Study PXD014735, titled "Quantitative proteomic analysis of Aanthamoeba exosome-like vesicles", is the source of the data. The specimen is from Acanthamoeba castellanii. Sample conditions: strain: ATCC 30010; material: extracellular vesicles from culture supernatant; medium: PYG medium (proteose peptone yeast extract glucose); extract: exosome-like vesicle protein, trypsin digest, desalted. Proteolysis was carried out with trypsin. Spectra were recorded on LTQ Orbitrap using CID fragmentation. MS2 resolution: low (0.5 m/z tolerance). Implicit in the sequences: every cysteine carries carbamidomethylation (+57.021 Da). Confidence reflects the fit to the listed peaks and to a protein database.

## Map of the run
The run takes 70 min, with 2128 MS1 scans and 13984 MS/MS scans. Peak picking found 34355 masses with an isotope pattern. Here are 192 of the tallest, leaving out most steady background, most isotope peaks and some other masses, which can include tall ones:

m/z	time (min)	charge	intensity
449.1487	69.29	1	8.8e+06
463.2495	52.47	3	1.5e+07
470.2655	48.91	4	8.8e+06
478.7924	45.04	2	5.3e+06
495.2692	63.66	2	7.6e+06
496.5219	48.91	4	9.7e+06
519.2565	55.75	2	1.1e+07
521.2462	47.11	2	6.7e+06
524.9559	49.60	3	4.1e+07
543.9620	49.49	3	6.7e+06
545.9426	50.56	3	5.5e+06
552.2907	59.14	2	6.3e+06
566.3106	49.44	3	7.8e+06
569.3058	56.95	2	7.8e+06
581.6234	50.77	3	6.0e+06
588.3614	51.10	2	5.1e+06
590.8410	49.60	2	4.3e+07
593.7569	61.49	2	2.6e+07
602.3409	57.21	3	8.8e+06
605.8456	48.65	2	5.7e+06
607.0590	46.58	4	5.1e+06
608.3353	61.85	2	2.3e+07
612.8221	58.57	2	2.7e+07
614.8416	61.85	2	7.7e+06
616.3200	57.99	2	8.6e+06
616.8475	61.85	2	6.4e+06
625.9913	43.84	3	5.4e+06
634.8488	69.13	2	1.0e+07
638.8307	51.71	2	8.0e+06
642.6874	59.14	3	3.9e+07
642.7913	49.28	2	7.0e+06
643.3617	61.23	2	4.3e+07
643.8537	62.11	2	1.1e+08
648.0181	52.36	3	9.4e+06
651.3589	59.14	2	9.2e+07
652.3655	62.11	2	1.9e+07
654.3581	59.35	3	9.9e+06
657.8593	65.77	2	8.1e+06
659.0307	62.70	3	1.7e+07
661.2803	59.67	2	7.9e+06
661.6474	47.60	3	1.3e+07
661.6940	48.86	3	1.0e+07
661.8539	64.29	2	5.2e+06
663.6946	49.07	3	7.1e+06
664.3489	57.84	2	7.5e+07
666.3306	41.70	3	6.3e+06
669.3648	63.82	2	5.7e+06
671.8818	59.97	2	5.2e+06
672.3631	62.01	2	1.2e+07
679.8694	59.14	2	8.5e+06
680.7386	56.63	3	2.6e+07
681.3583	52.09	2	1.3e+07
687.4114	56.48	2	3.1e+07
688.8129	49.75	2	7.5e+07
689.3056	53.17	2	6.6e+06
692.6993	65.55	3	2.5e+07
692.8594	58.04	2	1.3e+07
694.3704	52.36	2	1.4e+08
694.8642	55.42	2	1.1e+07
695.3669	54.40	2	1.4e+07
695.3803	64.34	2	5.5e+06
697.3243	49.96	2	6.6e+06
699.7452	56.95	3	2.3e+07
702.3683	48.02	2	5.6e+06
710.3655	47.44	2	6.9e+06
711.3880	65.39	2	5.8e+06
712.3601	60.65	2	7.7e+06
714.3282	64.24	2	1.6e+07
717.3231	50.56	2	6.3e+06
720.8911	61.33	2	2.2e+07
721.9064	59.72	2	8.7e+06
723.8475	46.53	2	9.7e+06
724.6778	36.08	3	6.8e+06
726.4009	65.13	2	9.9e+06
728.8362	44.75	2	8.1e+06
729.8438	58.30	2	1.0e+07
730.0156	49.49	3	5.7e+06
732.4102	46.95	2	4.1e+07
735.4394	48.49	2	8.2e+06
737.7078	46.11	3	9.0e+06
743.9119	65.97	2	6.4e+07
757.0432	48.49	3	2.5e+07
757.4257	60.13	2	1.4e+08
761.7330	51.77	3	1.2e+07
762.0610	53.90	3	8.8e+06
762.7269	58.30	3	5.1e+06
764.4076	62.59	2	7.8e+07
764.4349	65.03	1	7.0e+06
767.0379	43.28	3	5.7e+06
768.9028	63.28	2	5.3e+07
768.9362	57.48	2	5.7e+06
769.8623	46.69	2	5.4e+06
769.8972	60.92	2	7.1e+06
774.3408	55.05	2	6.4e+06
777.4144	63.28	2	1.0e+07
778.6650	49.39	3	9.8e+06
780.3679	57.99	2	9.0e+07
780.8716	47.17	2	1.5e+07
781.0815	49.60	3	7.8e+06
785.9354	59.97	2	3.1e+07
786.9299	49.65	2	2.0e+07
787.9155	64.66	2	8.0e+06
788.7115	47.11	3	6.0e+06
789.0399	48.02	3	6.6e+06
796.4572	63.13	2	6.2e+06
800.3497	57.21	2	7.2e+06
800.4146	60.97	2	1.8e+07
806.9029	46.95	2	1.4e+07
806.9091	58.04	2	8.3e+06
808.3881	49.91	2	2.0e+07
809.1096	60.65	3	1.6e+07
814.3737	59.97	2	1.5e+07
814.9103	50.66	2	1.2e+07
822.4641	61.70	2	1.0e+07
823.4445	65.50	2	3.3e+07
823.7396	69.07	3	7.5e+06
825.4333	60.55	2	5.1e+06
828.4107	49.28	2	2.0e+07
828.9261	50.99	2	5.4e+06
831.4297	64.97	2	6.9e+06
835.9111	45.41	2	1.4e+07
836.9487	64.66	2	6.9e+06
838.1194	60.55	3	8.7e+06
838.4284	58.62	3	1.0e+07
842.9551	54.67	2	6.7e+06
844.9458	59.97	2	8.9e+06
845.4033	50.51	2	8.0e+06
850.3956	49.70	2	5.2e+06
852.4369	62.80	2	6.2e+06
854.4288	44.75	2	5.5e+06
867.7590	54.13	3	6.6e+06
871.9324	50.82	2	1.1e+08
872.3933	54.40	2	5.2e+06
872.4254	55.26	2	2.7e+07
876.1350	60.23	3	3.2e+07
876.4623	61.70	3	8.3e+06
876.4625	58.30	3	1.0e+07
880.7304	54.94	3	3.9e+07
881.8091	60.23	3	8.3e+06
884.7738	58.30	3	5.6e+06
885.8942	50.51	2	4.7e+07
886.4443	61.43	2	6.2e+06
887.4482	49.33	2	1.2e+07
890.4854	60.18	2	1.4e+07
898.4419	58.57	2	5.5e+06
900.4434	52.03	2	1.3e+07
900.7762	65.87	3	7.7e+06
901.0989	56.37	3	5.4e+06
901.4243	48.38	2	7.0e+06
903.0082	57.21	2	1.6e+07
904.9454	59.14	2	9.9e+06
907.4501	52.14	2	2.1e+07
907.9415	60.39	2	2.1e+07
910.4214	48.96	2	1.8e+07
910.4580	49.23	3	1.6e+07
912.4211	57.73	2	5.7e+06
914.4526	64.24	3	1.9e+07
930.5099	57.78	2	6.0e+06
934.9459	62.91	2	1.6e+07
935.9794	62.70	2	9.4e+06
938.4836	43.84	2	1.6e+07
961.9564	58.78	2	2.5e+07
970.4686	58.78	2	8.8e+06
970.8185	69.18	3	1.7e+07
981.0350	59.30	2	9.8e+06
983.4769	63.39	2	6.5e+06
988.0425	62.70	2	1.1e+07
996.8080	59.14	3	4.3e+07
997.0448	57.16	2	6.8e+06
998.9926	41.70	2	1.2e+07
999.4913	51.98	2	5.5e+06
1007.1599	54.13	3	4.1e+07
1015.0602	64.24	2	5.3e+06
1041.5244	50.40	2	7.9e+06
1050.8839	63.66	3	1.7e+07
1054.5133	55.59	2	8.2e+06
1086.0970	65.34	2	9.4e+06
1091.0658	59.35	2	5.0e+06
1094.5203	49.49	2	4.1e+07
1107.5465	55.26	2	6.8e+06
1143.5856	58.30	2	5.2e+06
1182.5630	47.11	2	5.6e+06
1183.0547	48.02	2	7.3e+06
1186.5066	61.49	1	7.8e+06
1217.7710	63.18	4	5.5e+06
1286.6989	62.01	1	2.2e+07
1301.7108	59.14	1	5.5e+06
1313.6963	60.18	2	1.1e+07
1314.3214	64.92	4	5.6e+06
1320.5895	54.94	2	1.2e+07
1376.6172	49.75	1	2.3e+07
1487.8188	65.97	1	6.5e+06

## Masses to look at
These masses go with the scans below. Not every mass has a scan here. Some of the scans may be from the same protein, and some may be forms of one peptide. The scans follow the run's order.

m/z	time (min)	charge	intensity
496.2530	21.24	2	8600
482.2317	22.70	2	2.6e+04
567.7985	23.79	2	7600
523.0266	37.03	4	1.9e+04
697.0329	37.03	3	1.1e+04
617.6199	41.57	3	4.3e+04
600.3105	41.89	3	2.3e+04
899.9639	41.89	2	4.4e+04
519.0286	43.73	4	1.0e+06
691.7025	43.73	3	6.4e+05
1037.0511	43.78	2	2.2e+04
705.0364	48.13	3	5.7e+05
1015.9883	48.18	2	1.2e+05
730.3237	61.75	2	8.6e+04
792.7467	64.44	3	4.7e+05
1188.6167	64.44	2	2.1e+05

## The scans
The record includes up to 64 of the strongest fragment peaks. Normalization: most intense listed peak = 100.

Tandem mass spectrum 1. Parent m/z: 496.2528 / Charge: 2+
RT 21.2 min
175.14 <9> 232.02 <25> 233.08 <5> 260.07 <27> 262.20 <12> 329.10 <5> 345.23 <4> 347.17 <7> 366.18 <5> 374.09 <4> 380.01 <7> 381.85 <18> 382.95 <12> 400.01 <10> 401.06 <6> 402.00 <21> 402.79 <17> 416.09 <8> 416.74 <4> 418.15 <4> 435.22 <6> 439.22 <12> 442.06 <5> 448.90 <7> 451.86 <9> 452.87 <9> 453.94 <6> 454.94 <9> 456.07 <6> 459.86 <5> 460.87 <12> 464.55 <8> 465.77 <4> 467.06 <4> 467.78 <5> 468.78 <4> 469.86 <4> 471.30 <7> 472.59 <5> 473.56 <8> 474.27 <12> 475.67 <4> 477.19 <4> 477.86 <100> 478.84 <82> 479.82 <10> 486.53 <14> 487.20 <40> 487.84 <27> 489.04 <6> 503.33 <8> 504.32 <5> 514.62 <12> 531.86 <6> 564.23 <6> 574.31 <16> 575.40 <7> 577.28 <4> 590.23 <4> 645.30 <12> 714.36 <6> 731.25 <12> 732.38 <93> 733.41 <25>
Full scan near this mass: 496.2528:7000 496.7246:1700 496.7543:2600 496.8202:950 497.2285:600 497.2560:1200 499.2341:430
Leading candidate: CVSAATGAVR, near certain, 99%
Source protein: PQQ enzyme repeat domain containing protein (ACA1_088220, L8GUL7)
Ion assignments: y1 +R = 175.14; y3 +AV = 345.23; y5 +TG = 503.33; y6 +A = 574.31; y7 +A = 645.30; y8 +S = 732.38; b2 +CV = 260.07; b3 +S = 347.17; b4 +A = 418.15; b6 +AT = 590.23; y8-H2O = 714.36; b3-H2O = 329.10; a2 = 232.02; precursor-H2O(2+) = 487.20; y6+i = 575.40; y8+i = 733.41

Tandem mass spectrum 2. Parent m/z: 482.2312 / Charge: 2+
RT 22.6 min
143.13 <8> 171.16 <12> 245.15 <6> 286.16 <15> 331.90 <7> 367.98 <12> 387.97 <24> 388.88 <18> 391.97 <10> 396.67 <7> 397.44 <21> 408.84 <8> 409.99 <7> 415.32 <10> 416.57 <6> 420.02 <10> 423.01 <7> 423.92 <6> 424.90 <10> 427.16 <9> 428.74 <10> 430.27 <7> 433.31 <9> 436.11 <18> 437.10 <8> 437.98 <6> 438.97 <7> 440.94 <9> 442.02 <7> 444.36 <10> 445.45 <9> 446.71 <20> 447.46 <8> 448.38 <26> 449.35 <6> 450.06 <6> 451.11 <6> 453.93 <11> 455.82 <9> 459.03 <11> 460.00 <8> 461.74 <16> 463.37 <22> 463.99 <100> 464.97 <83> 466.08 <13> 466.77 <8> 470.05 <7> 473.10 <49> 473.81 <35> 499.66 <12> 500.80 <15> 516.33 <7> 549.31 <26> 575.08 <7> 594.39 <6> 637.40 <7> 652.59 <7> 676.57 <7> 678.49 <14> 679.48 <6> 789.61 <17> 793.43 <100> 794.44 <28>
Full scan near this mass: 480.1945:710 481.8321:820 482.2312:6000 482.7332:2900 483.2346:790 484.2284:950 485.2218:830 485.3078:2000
Leading candidate: AVDETCIR, very likely, 95%
Source protein: PQQ enzyme repeat domain containing protein (ACA1_088220, L8GUL7)
Ion assignments: y3 +CIR = 448.38; y4 +T = 549.31; y5 +E = 678.49; y6 +D = 793.43; y6(2+) = 397.44; b2 +AV = 171.16; b3 +D = 286.16; b4 +E = 415.32; b5 +T = 516.33; y3-H2O = 430.27; a2 = 143.13; precursor-H2O(2+) = 473.10; y3+i = 449.35; y5+i = 679.48; y6+i = 794.44

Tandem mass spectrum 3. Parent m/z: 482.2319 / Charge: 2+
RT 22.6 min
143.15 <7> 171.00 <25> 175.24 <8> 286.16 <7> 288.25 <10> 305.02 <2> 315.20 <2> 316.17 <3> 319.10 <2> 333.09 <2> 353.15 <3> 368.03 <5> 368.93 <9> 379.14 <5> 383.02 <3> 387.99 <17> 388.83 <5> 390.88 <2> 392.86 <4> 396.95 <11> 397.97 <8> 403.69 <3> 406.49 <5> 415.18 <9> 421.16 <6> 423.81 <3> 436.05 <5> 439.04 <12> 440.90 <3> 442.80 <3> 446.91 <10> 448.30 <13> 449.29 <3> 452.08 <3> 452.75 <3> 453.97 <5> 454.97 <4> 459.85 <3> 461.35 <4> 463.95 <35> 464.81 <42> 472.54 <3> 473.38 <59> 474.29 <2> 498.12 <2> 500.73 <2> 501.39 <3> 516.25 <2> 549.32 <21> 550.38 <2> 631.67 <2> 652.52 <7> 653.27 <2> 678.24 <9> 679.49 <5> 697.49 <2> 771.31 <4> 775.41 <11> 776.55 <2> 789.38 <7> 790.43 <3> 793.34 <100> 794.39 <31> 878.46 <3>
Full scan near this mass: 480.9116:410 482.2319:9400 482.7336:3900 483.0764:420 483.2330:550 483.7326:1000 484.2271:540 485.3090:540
The same precursor as scan 2 and at about the same time. Shared peaks include that scan's b2, b3, b4, b5, y3, y4, y5 and y6.
Leading candidate: AVDETCIR, near certain, 99%
Source protein: PQQ enzyme repeat domain containing protein (ACA1_088220, L8GUL7)
Ion assignments: y1 +R = 175.24; y2 +I = 288.25; y3 +C = 448.30; y4 +T = 549.32; y5 +E = 678.24; y6 +D = 793.34; y7(2+) +V = 446.91; b2 +AV = 171.00; b3 +D = 286.16; b4 +E = 415.18; b5 +T = 516.25; b7 +CI = 789.38; y6-H2O = 775.41; b7-H2O = 771.31; a2 = 143.15; precursor-H2O(2+) = 473.38; y3+i = 449.29; y4+i = 550.38; y6-H2O+i = 776.55; b7+i = 790.43; y6+i = 794.39

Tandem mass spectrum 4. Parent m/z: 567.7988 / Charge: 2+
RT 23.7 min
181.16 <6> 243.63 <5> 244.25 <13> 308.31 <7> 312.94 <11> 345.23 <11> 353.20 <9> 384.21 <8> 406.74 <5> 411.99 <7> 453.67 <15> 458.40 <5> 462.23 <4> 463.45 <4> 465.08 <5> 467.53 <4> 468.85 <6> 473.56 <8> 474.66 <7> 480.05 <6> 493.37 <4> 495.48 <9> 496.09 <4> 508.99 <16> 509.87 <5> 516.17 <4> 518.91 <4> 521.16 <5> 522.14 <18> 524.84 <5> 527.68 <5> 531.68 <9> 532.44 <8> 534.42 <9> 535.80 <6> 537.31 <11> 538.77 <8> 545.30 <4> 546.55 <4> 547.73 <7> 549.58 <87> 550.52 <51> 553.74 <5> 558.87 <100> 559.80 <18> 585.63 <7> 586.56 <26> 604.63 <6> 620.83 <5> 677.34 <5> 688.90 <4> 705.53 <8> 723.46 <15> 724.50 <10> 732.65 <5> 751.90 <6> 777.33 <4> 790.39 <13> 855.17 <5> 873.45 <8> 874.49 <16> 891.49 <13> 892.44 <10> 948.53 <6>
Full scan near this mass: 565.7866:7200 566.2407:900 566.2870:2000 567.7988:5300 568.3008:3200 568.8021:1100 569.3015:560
Leading candidate: [Gln->pyro-Glu]-QSNVHQLTPK, near certain, 99%
Source protein: PQQ enzyme repeat domain containing protein (ACA1_088220, L8GUL7)
Ion assignments: y2 +PK = 244.25; y3 +T = 345.23; y4 +L = 458.40; y5 +Q = 586.56; y6 +H = 723.46; y8(2+) +NV = 468.85; b6 = 677.34; b7 +L = 790.39; b8 +T = 891.49; y6-H2O = 705.53; b2-H2O = 181.16; b8-H2O = 873.45; b8-NH3 = 874.49; a4 = 384.21; precursor-H2O(2+) = 558.87; b8+i = 892.44

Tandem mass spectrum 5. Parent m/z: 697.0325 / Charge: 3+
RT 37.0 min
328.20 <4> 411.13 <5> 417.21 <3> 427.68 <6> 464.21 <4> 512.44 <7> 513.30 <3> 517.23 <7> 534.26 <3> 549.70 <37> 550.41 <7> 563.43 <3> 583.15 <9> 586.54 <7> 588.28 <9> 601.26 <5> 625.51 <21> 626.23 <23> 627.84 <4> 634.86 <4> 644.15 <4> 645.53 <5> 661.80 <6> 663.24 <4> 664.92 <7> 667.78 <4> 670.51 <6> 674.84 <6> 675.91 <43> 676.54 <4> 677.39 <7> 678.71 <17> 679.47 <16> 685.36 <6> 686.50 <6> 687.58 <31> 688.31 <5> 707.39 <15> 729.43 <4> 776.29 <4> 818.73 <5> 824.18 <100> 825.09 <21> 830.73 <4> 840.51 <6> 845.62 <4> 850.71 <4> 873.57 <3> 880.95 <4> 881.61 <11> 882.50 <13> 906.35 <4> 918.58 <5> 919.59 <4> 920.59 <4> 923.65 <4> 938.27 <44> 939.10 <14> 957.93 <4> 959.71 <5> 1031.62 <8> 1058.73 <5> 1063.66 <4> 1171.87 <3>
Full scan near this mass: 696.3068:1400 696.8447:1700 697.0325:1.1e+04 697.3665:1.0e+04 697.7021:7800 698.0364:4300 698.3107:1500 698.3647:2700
Leading candidate: TLLDPHPNAVITM[Oxidation]SATVHR, near certain, 99%
Source protein: PQQ enzyme repeat domain containing protein (ACA1_088220, L8GUL7)
Ion assignments: y5 = 583.15; y6 +S = 670.51; y8 +TM[Oxidation] = 918.58; y9 +I = 1031.62; y15(2+) = 824.18; y15(3+) = 549.70; y16(2+) +D = 881.61; y16(3+) = 588.28; y17(2+) +L = 938.27; b3 +TLL = 328.20; b6 +DPH = 677.39; b9 +PNA = 959.71; b10 +V = 1058.73; b11 +I = 1171.87; b11(2+) = 586.54

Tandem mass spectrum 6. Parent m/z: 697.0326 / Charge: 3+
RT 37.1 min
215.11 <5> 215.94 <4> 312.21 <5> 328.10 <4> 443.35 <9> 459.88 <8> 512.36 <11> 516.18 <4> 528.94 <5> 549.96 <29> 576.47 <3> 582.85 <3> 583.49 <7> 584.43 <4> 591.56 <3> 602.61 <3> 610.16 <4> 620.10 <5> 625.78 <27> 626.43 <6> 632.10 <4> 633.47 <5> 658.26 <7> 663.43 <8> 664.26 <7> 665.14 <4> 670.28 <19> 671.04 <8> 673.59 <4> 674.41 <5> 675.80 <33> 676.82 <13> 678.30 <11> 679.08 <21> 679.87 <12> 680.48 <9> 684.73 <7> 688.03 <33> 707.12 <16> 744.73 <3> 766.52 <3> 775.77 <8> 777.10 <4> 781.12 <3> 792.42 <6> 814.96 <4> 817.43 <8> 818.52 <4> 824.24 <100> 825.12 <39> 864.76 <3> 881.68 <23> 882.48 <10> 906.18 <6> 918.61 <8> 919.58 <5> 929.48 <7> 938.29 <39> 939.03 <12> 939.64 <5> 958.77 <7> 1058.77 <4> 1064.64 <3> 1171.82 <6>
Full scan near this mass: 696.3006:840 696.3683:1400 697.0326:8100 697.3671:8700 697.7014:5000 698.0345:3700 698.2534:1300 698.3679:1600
Same precursor as scan 5 and at about the same time. Shared peaks include that scan's b11, y5, y6, y8, y15(2+), y15(3+), y16(2+) and y17(2+).
Leading candidate: TLLDPHPNAVITM[Oxidation]SATVHR, near certain, 99%
Source protein: PQQ enzyme repeat domain containing protein (ACA1_088220, L8GUL7)
Ion assignments: y2 +HR = 312.21; y4 +TV = 512.36; y5 +A = 583.49; y6 +S = 670.28; y7 +M[Oxidation] = 817.43; y8 +T = 918.61; y8(2+) = 459.88; y13(2+) = 707.12; y14(2+) +H = 775.77; y15(2+) +P = 824.24; y15(3+) = 549.96; y16(2+) +D = 881.68; y17(2+) +L = 938.29; y17(3+) = 625.78; b2 +TL = 215.11; b4 +LD = 443.35; b11 = 1171.82; y7+i = 818.52; y8+i = 919.58

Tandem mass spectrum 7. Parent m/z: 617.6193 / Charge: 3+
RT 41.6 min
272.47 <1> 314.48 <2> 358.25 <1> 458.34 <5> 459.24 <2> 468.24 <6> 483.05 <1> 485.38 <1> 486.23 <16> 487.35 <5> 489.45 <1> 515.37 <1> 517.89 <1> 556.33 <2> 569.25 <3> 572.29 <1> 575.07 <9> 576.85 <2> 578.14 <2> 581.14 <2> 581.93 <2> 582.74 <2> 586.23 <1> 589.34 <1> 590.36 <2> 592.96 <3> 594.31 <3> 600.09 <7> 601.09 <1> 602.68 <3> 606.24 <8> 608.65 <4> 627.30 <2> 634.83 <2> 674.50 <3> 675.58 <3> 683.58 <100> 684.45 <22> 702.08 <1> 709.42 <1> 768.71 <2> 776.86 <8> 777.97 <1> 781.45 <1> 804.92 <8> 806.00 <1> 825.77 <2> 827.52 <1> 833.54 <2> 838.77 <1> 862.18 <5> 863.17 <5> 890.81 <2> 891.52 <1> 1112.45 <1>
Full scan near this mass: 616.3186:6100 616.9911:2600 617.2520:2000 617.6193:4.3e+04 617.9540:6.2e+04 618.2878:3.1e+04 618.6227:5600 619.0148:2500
Leading candidate: AGGGGWPNWGNGISNNHR, near certain, 99%
Source protein: PQQ enzyme repeat domain containing protein (ACA1_088220, L8GUL7)
Ion assignments: y5 = 627.30; y10(2+) = 578.14; y11(2+) +N = 634.83; y12(2+) +P = 683.58; y13(2+) +W = 776.86; y14(2+) +G = 804.92; y16(2+) +GG = 862.18; y16(3+) = 575.07; y17(2+) +G = 890.81; b6 = 486.23; y12-H2O(2+) = 674.50; b6-H2O = 468.24; b6+i = 487.35

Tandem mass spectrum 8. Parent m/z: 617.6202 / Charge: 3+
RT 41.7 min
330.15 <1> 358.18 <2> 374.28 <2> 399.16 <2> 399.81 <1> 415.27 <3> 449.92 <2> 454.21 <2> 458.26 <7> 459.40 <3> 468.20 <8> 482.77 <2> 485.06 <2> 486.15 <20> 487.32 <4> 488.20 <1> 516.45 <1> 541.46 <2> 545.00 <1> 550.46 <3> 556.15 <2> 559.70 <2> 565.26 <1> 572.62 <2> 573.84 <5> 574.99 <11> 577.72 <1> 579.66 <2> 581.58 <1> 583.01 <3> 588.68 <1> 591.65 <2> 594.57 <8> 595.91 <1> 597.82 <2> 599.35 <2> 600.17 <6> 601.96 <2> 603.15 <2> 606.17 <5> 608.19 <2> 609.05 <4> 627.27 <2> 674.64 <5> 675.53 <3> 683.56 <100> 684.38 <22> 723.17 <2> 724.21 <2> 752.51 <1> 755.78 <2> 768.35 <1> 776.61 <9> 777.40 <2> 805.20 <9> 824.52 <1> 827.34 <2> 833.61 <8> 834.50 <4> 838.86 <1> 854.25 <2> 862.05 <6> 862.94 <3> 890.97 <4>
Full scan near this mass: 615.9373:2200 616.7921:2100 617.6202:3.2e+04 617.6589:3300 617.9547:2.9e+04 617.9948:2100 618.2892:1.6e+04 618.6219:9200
The same precursor as scan 7 and at about the same time. The peaks in common include scan 7's b6, y5, y12(2+), y13(2+), y14(2+), y16(2+) and y16(3+).
Leading candidate: AGGGGWPNWGNGISNNHR, near certain, 99%
Source protein: PQQ enzyme repeat domain containing protein (ACA1_088220, L8GUL7)
Ion assignments: y5 = 627.27; y12(2+) = 683.56; y13(2+) +W = 776.61; y14(2+) +G = 805.20; y15(2+) +G = 833.61; y16(2+) +G = 862.05; y16(3+) = 574.99; b6 = 486.15; b6-H2O = 468.20; b6+i = 487.32

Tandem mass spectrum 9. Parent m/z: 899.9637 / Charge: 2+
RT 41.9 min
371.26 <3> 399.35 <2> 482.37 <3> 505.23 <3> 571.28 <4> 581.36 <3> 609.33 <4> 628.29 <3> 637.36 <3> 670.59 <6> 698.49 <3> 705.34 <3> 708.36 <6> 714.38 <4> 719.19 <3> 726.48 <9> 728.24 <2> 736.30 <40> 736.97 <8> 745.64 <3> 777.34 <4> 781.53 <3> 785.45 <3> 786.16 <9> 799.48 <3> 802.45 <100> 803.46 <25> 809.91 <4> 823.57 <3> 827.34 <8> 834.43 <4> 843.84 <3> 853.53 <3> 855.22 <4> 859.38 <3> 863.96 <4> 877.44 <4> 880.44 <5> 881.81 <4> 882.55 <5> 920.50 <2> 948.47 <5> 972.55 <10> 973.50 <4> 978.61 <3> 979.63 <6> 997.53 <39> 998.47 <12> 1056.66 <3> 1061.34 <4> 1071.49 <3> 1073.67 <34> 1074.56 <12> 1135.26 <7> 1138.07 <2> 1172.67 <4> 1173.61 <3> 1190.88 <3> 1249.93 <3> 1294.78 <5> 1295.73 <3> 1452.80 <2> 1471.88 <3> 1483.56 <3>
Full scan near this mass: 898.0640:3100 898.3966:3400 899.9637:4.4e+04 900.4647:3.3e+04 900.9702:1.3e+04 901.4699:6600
Leading candidate: LDVPSDVTAVPTVSADGR, near certain, 99%
Source protein: PQQ enzyme repeat domain containing protein (ACA1_088220, L8GUL7)
Ion assignments: y5 = 505.23; y7 +TV = 705.34; y8 +P = 802.45; y10 +AV = 972.55; y11 +T = 1073.67; y12 +V = 1172.67; y15 +PSD = 1471.88; y15(2+) = 736.30; y16(2+) +V = 786.16; b7 = 726.48; b8 +T = 827.34; b10 +AV = 997.53; b13 +PTV = 1294.78; b15 +SA = 1452.80; y8-NH3 = 785.45; y11-NH3 = 1056.66; b6-H2O = 609.33; b7-H2O = 708.36; b9-H2O = 880.44; b10-H2O = 979.63; a7 = 698.49; a8 = 799.48; y8+i = 803.46; y10+i = 973.50; b10+i = 998.47; y11+i = 1074.56; y12+i = 1173.61; b13+i = 1295.73

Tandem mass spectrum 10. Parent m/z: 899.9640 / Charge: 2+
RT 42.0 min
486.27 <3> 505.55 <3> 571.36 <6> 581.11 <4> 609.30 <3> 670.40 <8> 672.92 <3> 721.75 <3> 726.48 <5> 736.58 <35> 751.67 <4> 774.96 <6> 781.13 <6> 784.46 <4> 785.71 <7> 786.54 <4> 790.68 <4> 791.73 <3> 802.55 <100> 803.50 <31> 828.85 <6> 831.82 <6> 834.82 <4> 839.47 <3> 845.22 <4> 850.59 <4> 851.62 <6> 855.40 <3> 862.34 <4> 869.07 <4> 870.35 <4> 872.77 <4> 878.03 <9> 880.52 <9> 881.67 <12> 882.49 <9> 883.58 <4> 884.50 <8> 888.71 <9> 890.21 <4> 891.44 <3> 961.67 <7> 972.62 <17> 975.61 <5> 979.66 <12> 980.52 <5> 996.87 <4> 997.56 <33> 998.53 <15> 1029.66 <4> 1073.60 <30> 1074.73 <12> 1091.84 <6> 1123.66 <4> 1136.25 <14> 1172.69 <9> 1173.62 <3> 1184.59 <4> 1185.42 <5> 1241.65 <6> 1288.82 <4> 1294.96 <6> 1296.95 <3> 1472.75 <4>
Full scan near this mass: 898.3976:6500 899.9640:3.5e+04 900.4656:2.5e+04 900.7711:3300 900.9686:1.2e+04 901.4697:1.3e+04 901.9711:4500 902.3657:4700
The same precursor as scan 9 and at about the same time. The peaks in common include scan 9's b7, b10, y8, y10, y11, y12 and y15(2+).
Leading candidate: LDVPSDVTAVPTVSADGR, very likely, 90%
Source protein: PQQ enzyme repeat domain containing protein (ACA1_088220, L8GUL7)
Ion assignments: y8 = 802.55; y10 +AV = 972.62; y11 +T = 1073.60; y12 +V = 1172.69; y15(2+) +PSD = 736.58; b7 = 726.48; b10 +TAV = 997.56; y8-H2O = 784.46; y9-NH3 = 884.50; b6-H2O = 609.30; b9-H2O = 880.52; b10-H2O = 979.66; y8+i = 803.50; b10-H2O+i = 980.52; b10+i = 998.53; y11+i = 1074.73; y12+i = 1173.62

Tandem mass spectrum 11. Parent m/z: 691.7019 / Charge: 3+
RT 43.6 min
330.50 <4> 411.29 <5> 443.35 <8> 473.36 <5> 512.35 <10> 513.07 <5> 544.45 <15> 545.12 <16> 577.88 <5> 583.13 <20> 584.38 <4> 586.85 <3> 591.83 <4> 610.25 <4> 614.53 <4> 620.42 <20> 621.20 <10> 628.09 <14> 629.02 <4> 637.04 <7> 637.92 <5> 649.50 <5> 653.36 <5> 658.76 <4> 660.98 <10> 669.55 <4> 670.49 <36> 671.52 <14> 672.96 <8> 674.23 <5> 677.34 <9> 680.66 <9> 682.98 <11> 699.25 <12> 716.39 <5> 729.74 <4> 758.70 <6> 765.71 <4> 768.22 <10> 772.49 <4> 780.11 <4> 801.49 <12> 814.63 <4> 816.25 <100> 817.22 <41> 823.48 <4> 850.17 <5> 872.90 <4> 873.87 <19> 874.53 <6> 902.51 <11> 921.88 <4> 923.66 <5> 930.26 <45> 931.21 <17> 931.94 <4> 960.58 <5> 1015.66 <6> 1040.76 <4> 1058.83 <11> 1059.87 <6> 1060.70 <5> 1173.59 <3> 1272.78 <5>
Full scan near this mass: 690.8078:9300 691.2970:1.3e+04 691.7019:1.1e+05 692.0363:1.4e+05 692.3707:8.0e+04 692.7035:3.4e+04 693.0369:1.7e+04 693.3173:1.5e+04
Compared with scan 5, the neutral mass is about 15.99 Da lighter. Shared peaks include scan 5's b6 and y6. Shifted by that mass, divided by the ion's charge: scan 5's y8 to 902.51, y9 to 1015.66, y15(2+) to 816.25, y15(3+) to 544.45, y16(2+) to 873.87.
Leading candidate: TLLDPHPNAVITMSATVHR, near certain, 99%
Source protein: PQQ enzyme repeat domain containing protein (ACA1_088220, L8GUL7)
Ion assignments: y3 +VHR = 411.29; y4 +T = 512.35; y6 +SA = 670.49; y7 +M = 801.49; y8 +T = 902.51; y9 +I = 1015.66; y13(2+) = 699.25; y15(2+) +PH = 816.25; y15(3+) = 544.45; y16(2+) +D = 873.87; y17(2+) +L = 930.26; y17(3+) = 620.42; b4 = 443.35; b6 +PH = 677.34; b12 = 1272.78; b12(2+) = 637.04; y6-NH3 = 653.36; b15-H2O(2+) = 772.49; y6+i = 671.52

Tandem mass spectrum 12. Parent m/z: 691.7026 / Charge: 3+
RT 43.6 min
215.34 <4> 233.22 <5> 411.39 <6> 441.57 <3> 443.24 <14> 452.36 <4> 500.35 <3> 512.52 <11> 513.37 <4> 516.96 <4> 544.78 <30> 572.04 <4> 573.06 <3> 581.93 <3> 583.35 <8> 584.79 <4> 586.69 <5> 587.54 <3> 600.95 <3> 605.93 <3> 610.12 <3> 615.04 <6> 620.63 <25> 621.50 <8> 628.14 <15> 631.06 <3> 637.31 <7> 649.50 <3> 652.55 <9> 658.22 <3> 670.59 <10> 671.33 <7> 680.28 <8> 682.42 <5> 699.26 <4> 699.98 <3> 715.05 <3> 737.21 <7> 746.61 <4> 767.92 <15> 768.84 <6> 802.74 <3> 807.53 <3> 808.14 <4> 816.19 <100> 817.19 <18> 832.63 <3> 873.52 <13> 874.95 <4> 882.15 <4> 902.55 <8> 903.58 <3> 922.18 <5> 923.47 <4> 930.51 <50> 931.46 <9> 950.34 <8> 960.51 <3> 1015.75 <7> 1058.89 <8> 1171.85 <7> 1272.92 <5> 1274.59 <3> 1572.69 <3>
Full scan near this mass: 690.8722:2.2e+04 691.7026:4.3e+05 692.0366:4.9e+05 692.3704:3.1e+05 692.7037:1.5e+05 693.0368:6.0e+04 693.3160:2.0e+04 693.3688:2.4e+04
Same precursor as scan 11 and at about the same time. Recurring here: scan 11's y6, y8, y9, y13(2+), y15(2+), y15(3+), y16(2+) and y17(3+).
Leading candidate: TLLDPHPNAVITMSATVHR, near certain, 99%
Source protein: PQQ enzyme repeat domain containing protein (ACA1_088220, L8GUL7)
Ion assignments: y3 +VHR = 411.39; y4 +T = 512.52; y6 +SA = 670.59; y8 +TM = 902.55; y9 +I = 1015.75; y13(2+) = 699.26; y15(2+) +PH = 816.19; y15(3+) = 544.78; y16(2+) +D = 873.52; y17(3+) +L = 620.63; b2 +TL = 215.34; b4 +LD = 443.24; b10 = 1058.89; b11 +I = 1171.85; b11(2+) = 586.69; b12 +T = 1272.92; b12(2+) = 637.31; b18(2+) = 950.34; b12-H2O(2+) or b18-H2O(3+) = 628.14; y4+i = 513.37; y8+i = 903.58

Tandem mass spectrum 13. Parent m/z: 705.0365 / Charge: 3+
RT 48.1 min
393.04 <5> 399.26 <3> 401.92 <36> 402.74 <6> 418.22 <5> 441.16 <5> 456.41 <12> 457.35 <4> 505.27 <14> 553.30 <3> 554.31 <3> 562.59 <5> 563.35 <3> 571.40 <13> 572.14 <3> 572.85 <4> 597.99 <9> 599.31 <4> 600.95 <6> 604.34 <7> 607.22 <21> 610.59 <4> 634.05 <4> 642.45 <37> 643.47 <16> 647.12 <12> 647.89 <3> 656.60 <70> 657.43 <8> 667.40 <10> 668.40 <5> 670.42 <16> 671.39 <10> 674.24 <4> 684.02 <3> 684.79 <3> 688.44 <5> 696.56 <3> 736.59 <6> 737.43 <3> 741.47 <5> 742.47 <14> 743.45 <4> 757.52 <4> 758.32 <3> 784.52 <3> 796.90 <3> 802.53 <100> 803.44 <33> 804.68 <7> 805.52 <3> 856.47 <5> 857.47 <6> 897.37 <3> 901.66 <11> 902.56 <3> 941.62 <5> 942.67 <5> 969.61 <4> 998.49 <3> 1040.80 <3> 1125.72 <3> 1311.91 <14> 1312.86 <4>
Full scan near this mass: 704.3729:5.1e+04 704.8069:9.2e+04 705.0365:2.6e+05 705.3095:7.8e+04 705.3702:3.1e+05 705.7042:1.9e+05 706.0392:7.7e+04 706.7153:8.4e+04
Compared with scan 10, the neutral mass is about 314.17 Da heavier. Shared peaks include scan 10's y8 and y15(2+). Shifted by that mass: that scan's b7 to 1040.80 (b9 here), b10 to 1311.91 (b12 here).
Leading candidate: WKLDVPSDVTAVPTVSADGR, near certain, 99%
Source protein: PQQ enzyme repeat domain containing protein (ACA1_088220, L8GUL7)
Ion assignments: y4 = 418.22; y5 +S = 505.27; y6 +V = 604.34; y8 +PT = 802.53; y8(2+) = 401.92; y9 +V = 901.66; y15(2+) = 736.59; b5 = 642.45; b9 = 1040.80; b10(2+) +T = 571.40; b11(2+) +A = 607.22; b12 +V = 1311.91; b12(2+) = 656.60; y8-H2O = 784.52; b11-H2O(2+) = 597.99; b5+i = 643.47; y8+i = 803.44; y9+i = 902.56; b12+i = 1312.86

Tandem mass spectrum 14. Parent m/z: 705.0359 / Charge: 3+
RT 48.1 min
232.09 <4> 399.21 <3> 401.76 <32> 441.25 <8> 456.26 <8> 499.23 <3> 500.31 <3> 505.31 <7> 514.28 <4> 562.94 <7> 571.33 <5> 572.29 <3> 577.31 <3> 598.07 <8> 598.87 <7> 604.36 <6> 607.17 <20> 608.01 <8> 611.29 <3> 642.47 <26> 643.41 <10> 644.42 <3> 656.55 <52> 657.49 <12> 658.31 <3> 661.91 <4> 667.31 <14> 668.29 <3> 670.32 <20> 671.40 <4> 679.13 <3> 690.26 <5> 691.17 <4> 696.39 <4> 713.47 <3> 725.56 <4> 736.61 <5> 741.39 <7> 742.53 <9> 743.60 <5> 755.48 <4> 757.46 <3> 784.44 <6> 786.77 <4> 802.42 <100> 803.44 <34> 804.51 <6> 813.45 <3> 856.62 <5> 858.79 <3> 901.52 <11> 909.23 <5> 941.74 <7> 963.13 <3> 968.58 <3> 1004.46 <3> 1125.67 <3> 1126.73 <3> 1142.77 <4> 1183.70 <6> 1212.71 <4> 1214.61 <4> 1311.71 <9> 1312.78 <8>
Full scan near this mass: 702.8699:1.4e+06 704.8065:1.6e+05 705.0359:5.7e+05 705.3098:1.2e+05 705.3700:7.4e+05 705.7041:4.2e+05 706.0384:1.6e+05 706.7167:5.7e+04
Same precursor as scan 13 and at about the same time. Recurring here: that scan's b12, b12(2+), y5, y6, y8, y8(2+), y9 and y15(2+).
Leading candidate: WKLDVPSDVTAVPTVSADGR, very likely, 90%
Source protein: PQQ enzyme repeat domain containing protein (ACA1_088220, L8GUL7)
Ion assignments: y2 +GR = 232.09; y5 +SAD = 505.31; y6 +V = 604.36; y8 +PT = 802.42; y8(2+) = 401.76; y9 +V = 901.52; y15(2+) = 736.61; b5 = 642.47; b10(2+) = 571.33; b11 +A = 1212.71; b11(2+) = 607.17; b12 +V = 1311.71; b12(2+) = 656.55; b14(2+) +PT = 755.48; y8-H2O = 784.44; b5+i = 643.41; y8+i = 803.44; b12+i = 1312.78

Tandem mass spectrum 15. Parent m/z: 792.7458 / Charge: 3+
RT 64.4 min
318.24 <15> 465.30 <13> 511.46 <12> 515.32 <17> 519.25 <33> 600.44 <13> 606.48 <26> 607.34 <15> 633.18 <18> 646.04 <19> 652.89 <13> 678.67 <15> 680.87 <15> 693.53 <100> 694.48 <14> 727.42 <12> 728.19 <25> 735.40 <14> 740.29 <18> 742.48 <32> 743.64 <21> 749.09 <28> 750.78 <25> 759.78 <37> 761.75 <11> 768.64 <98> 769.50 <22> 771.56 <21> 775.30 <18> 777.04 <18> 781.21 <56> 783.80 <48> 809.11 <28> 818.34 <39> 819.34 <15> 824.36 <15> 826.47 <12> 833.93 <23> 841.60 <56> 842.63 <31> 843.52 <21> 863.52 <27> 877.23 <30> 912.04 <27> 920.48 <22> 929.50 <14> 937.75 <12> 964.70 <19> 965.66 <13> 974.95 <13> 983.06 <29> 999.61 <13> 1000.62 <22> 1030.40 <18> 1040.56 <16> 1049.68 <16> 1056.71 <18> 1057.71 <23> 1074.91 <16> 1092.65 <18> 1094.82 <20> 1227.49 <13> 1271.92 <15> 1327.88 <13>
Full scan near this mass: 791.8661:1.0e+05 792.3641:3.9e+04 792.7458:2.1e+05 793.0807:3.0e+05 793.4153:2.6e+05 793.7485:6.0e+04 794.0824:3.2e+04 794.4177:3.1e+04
Leading candidate: LDAITDIVGTIDNATGISSGSLSR, near certain, 99%
Source protein: PQQ enzyme repeat domain containing protein (ACA1_088220, L8GUL7)
Ion assignments: y5 = 519.25; y6 +S = 606.48; y7 +S = 693.53; y9 +GI = 863.52; y10 +T = 964.70; y13(2+) +DNA = 633.18; y15(2+) +TI = 740.29; y16(2+) +G = 768.64; y17(2+) +V = 818.34; y22(2+) = 1074.91; b7 = 742.48; b8 +V = 841.60; b10 +GT = 999.61; b19(2+) = 929.50; b16-H2O(2+) = 777.04; b18-H2O(2+) = 877.23; b23-H2O(2+) = 1092.65; y7+i = 694.48; y10+i = 965.66

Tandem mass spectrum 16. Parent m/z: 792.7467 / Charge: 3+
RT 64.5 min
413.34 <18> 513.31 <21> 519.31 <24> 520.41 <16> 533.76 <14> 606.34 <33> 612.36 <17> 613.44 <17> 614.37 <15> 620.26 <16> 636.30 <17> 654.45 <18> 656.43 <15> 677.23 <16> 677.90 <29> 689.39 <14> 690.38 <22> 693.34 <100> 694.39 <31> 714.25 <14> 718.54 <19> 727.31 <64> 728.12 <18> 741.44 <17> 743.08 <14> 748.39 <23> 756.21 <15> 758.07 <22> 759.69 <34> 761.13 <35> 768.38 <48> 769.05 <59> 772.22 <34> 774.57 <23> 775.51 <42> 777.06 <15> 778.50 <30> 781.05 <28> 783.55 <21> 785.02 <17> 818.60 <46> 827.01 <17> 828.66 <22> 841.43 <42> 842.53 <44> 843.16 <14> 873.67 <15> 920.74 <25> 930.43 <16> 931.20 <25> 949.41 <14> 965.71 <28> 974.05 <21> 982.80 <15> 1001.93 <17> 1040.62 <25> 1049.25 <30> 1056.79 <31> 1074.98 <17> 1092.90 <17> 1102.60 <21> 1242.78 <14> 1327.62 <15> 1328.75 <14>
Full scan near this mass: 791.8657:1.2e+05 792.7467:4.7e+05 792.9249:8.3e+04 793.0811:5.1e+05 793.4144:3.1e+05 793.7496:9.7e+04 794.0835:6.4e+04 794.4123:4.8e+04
The same precursor as scan 15 and at about the same time. Recurring here: that scan's b8, y5, y6, y7, y16(2+) and y22(2+).
Leading candidate: LDAITDIVGTIDNATGISSGSLSR, very likely, 90%
Source protein: PQQ enzyme repeat domain containing protein (ACA1_088220, L8GUL7)
Ion assignments: y5 = 519.31; y6 +S = 606.34; y7 +S = 693.34; y14(2+) = 689.39; y16(2+) +GT = 768.38; y20(2+) = 982.80; y22(2+) +AI = 1074.98; b4 = 413.34; b8 = 841.43; b17(2+) = 842.53; b15-H2O(2+) = 748.39; b16-H2O(2+) = 777.06; b22-H2O(2+) = 1049.25; y7+i = 694.39

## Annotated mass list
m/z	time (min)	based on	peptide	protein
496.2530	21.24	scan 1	CVSAATGAVR	PQQ enzyme repeat domain containing protein (L8GUL7)
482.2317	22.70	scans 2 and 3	AVDETCIR	PQQ enzyme repeat domain containing protein (L8GUL7)
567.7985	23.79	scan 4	[Gln->pyro-Glu]-QSNVHQLTPK	PQQ enzyme repeat domain containing protein (L8GUL7)
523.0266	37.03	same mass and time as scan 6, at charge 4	TLLDPHPNAVITM[Oxidation]SATVHR	PQQ enzyme repeat domain containing protein (L8GUL7)
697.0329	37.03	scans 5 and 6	TLLDPHPNAVITM[Oxidation]SATVHR	PQQ enzyme repeat domain containing protein (L8GUL7)
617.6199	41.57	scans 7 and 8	AGGGGWPNWGNGISNNHR	PQQ enzyme repeat domain containing protein (L8GUL7)
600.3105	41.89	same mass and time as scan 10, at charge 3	LDVPSDVTAVPTVSADGR	PQQ enzyme repeat domain containing protein (L8GUL7)
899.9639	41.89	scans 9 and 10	LDVPSDVTAVPTVSADGR	PQQ enzyme repeat domain containing protein (L8GUL7)
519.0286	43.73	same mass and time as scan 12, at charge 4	TLLDPHPNAVITMSATVHR	PQQ enzyme repeat domain containing protein (L8GUL7)
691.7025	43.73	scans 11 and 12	TLLDPHPNAVITMSATVHR	PQQ enzyme repeat domain containing protein (L8GUL7)
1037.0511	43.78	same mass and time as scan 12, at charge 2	TLLDPHPNAVITMSATVHR	PQQ enzyme repeat domain containing protein (L8GUL7)
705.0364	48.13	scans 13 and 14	WKLDVPSDVTAVPTVSADGR	PQQ enzyme repeat domain containing protein (L8GUL7)
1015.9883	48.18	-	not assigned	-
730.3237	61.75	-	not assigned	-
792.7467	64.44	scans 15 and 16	LDAITDIVGTIDNATGISSGSLSR	PQQ enzyme repeat domain containing protein (L8GUL7)
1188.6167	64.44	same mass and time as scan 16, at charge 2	LDAITDIVGTIDNATGISSGSLSR	PQQ enzyme repeat domain containing protein (L8GUL7)

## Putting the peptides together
- Scans 1, 2, 3, 4, 5, 6, 7, 8, 9, 10, 11, 12, 13, 14, 15 and 16: 8 peptides of PQQ enzyme repeat domain containing protein (ACA1_088220, L8GUL7). These scans cover residues 24-79, 92-101, 106-129 and 163-181 of its 555 residues.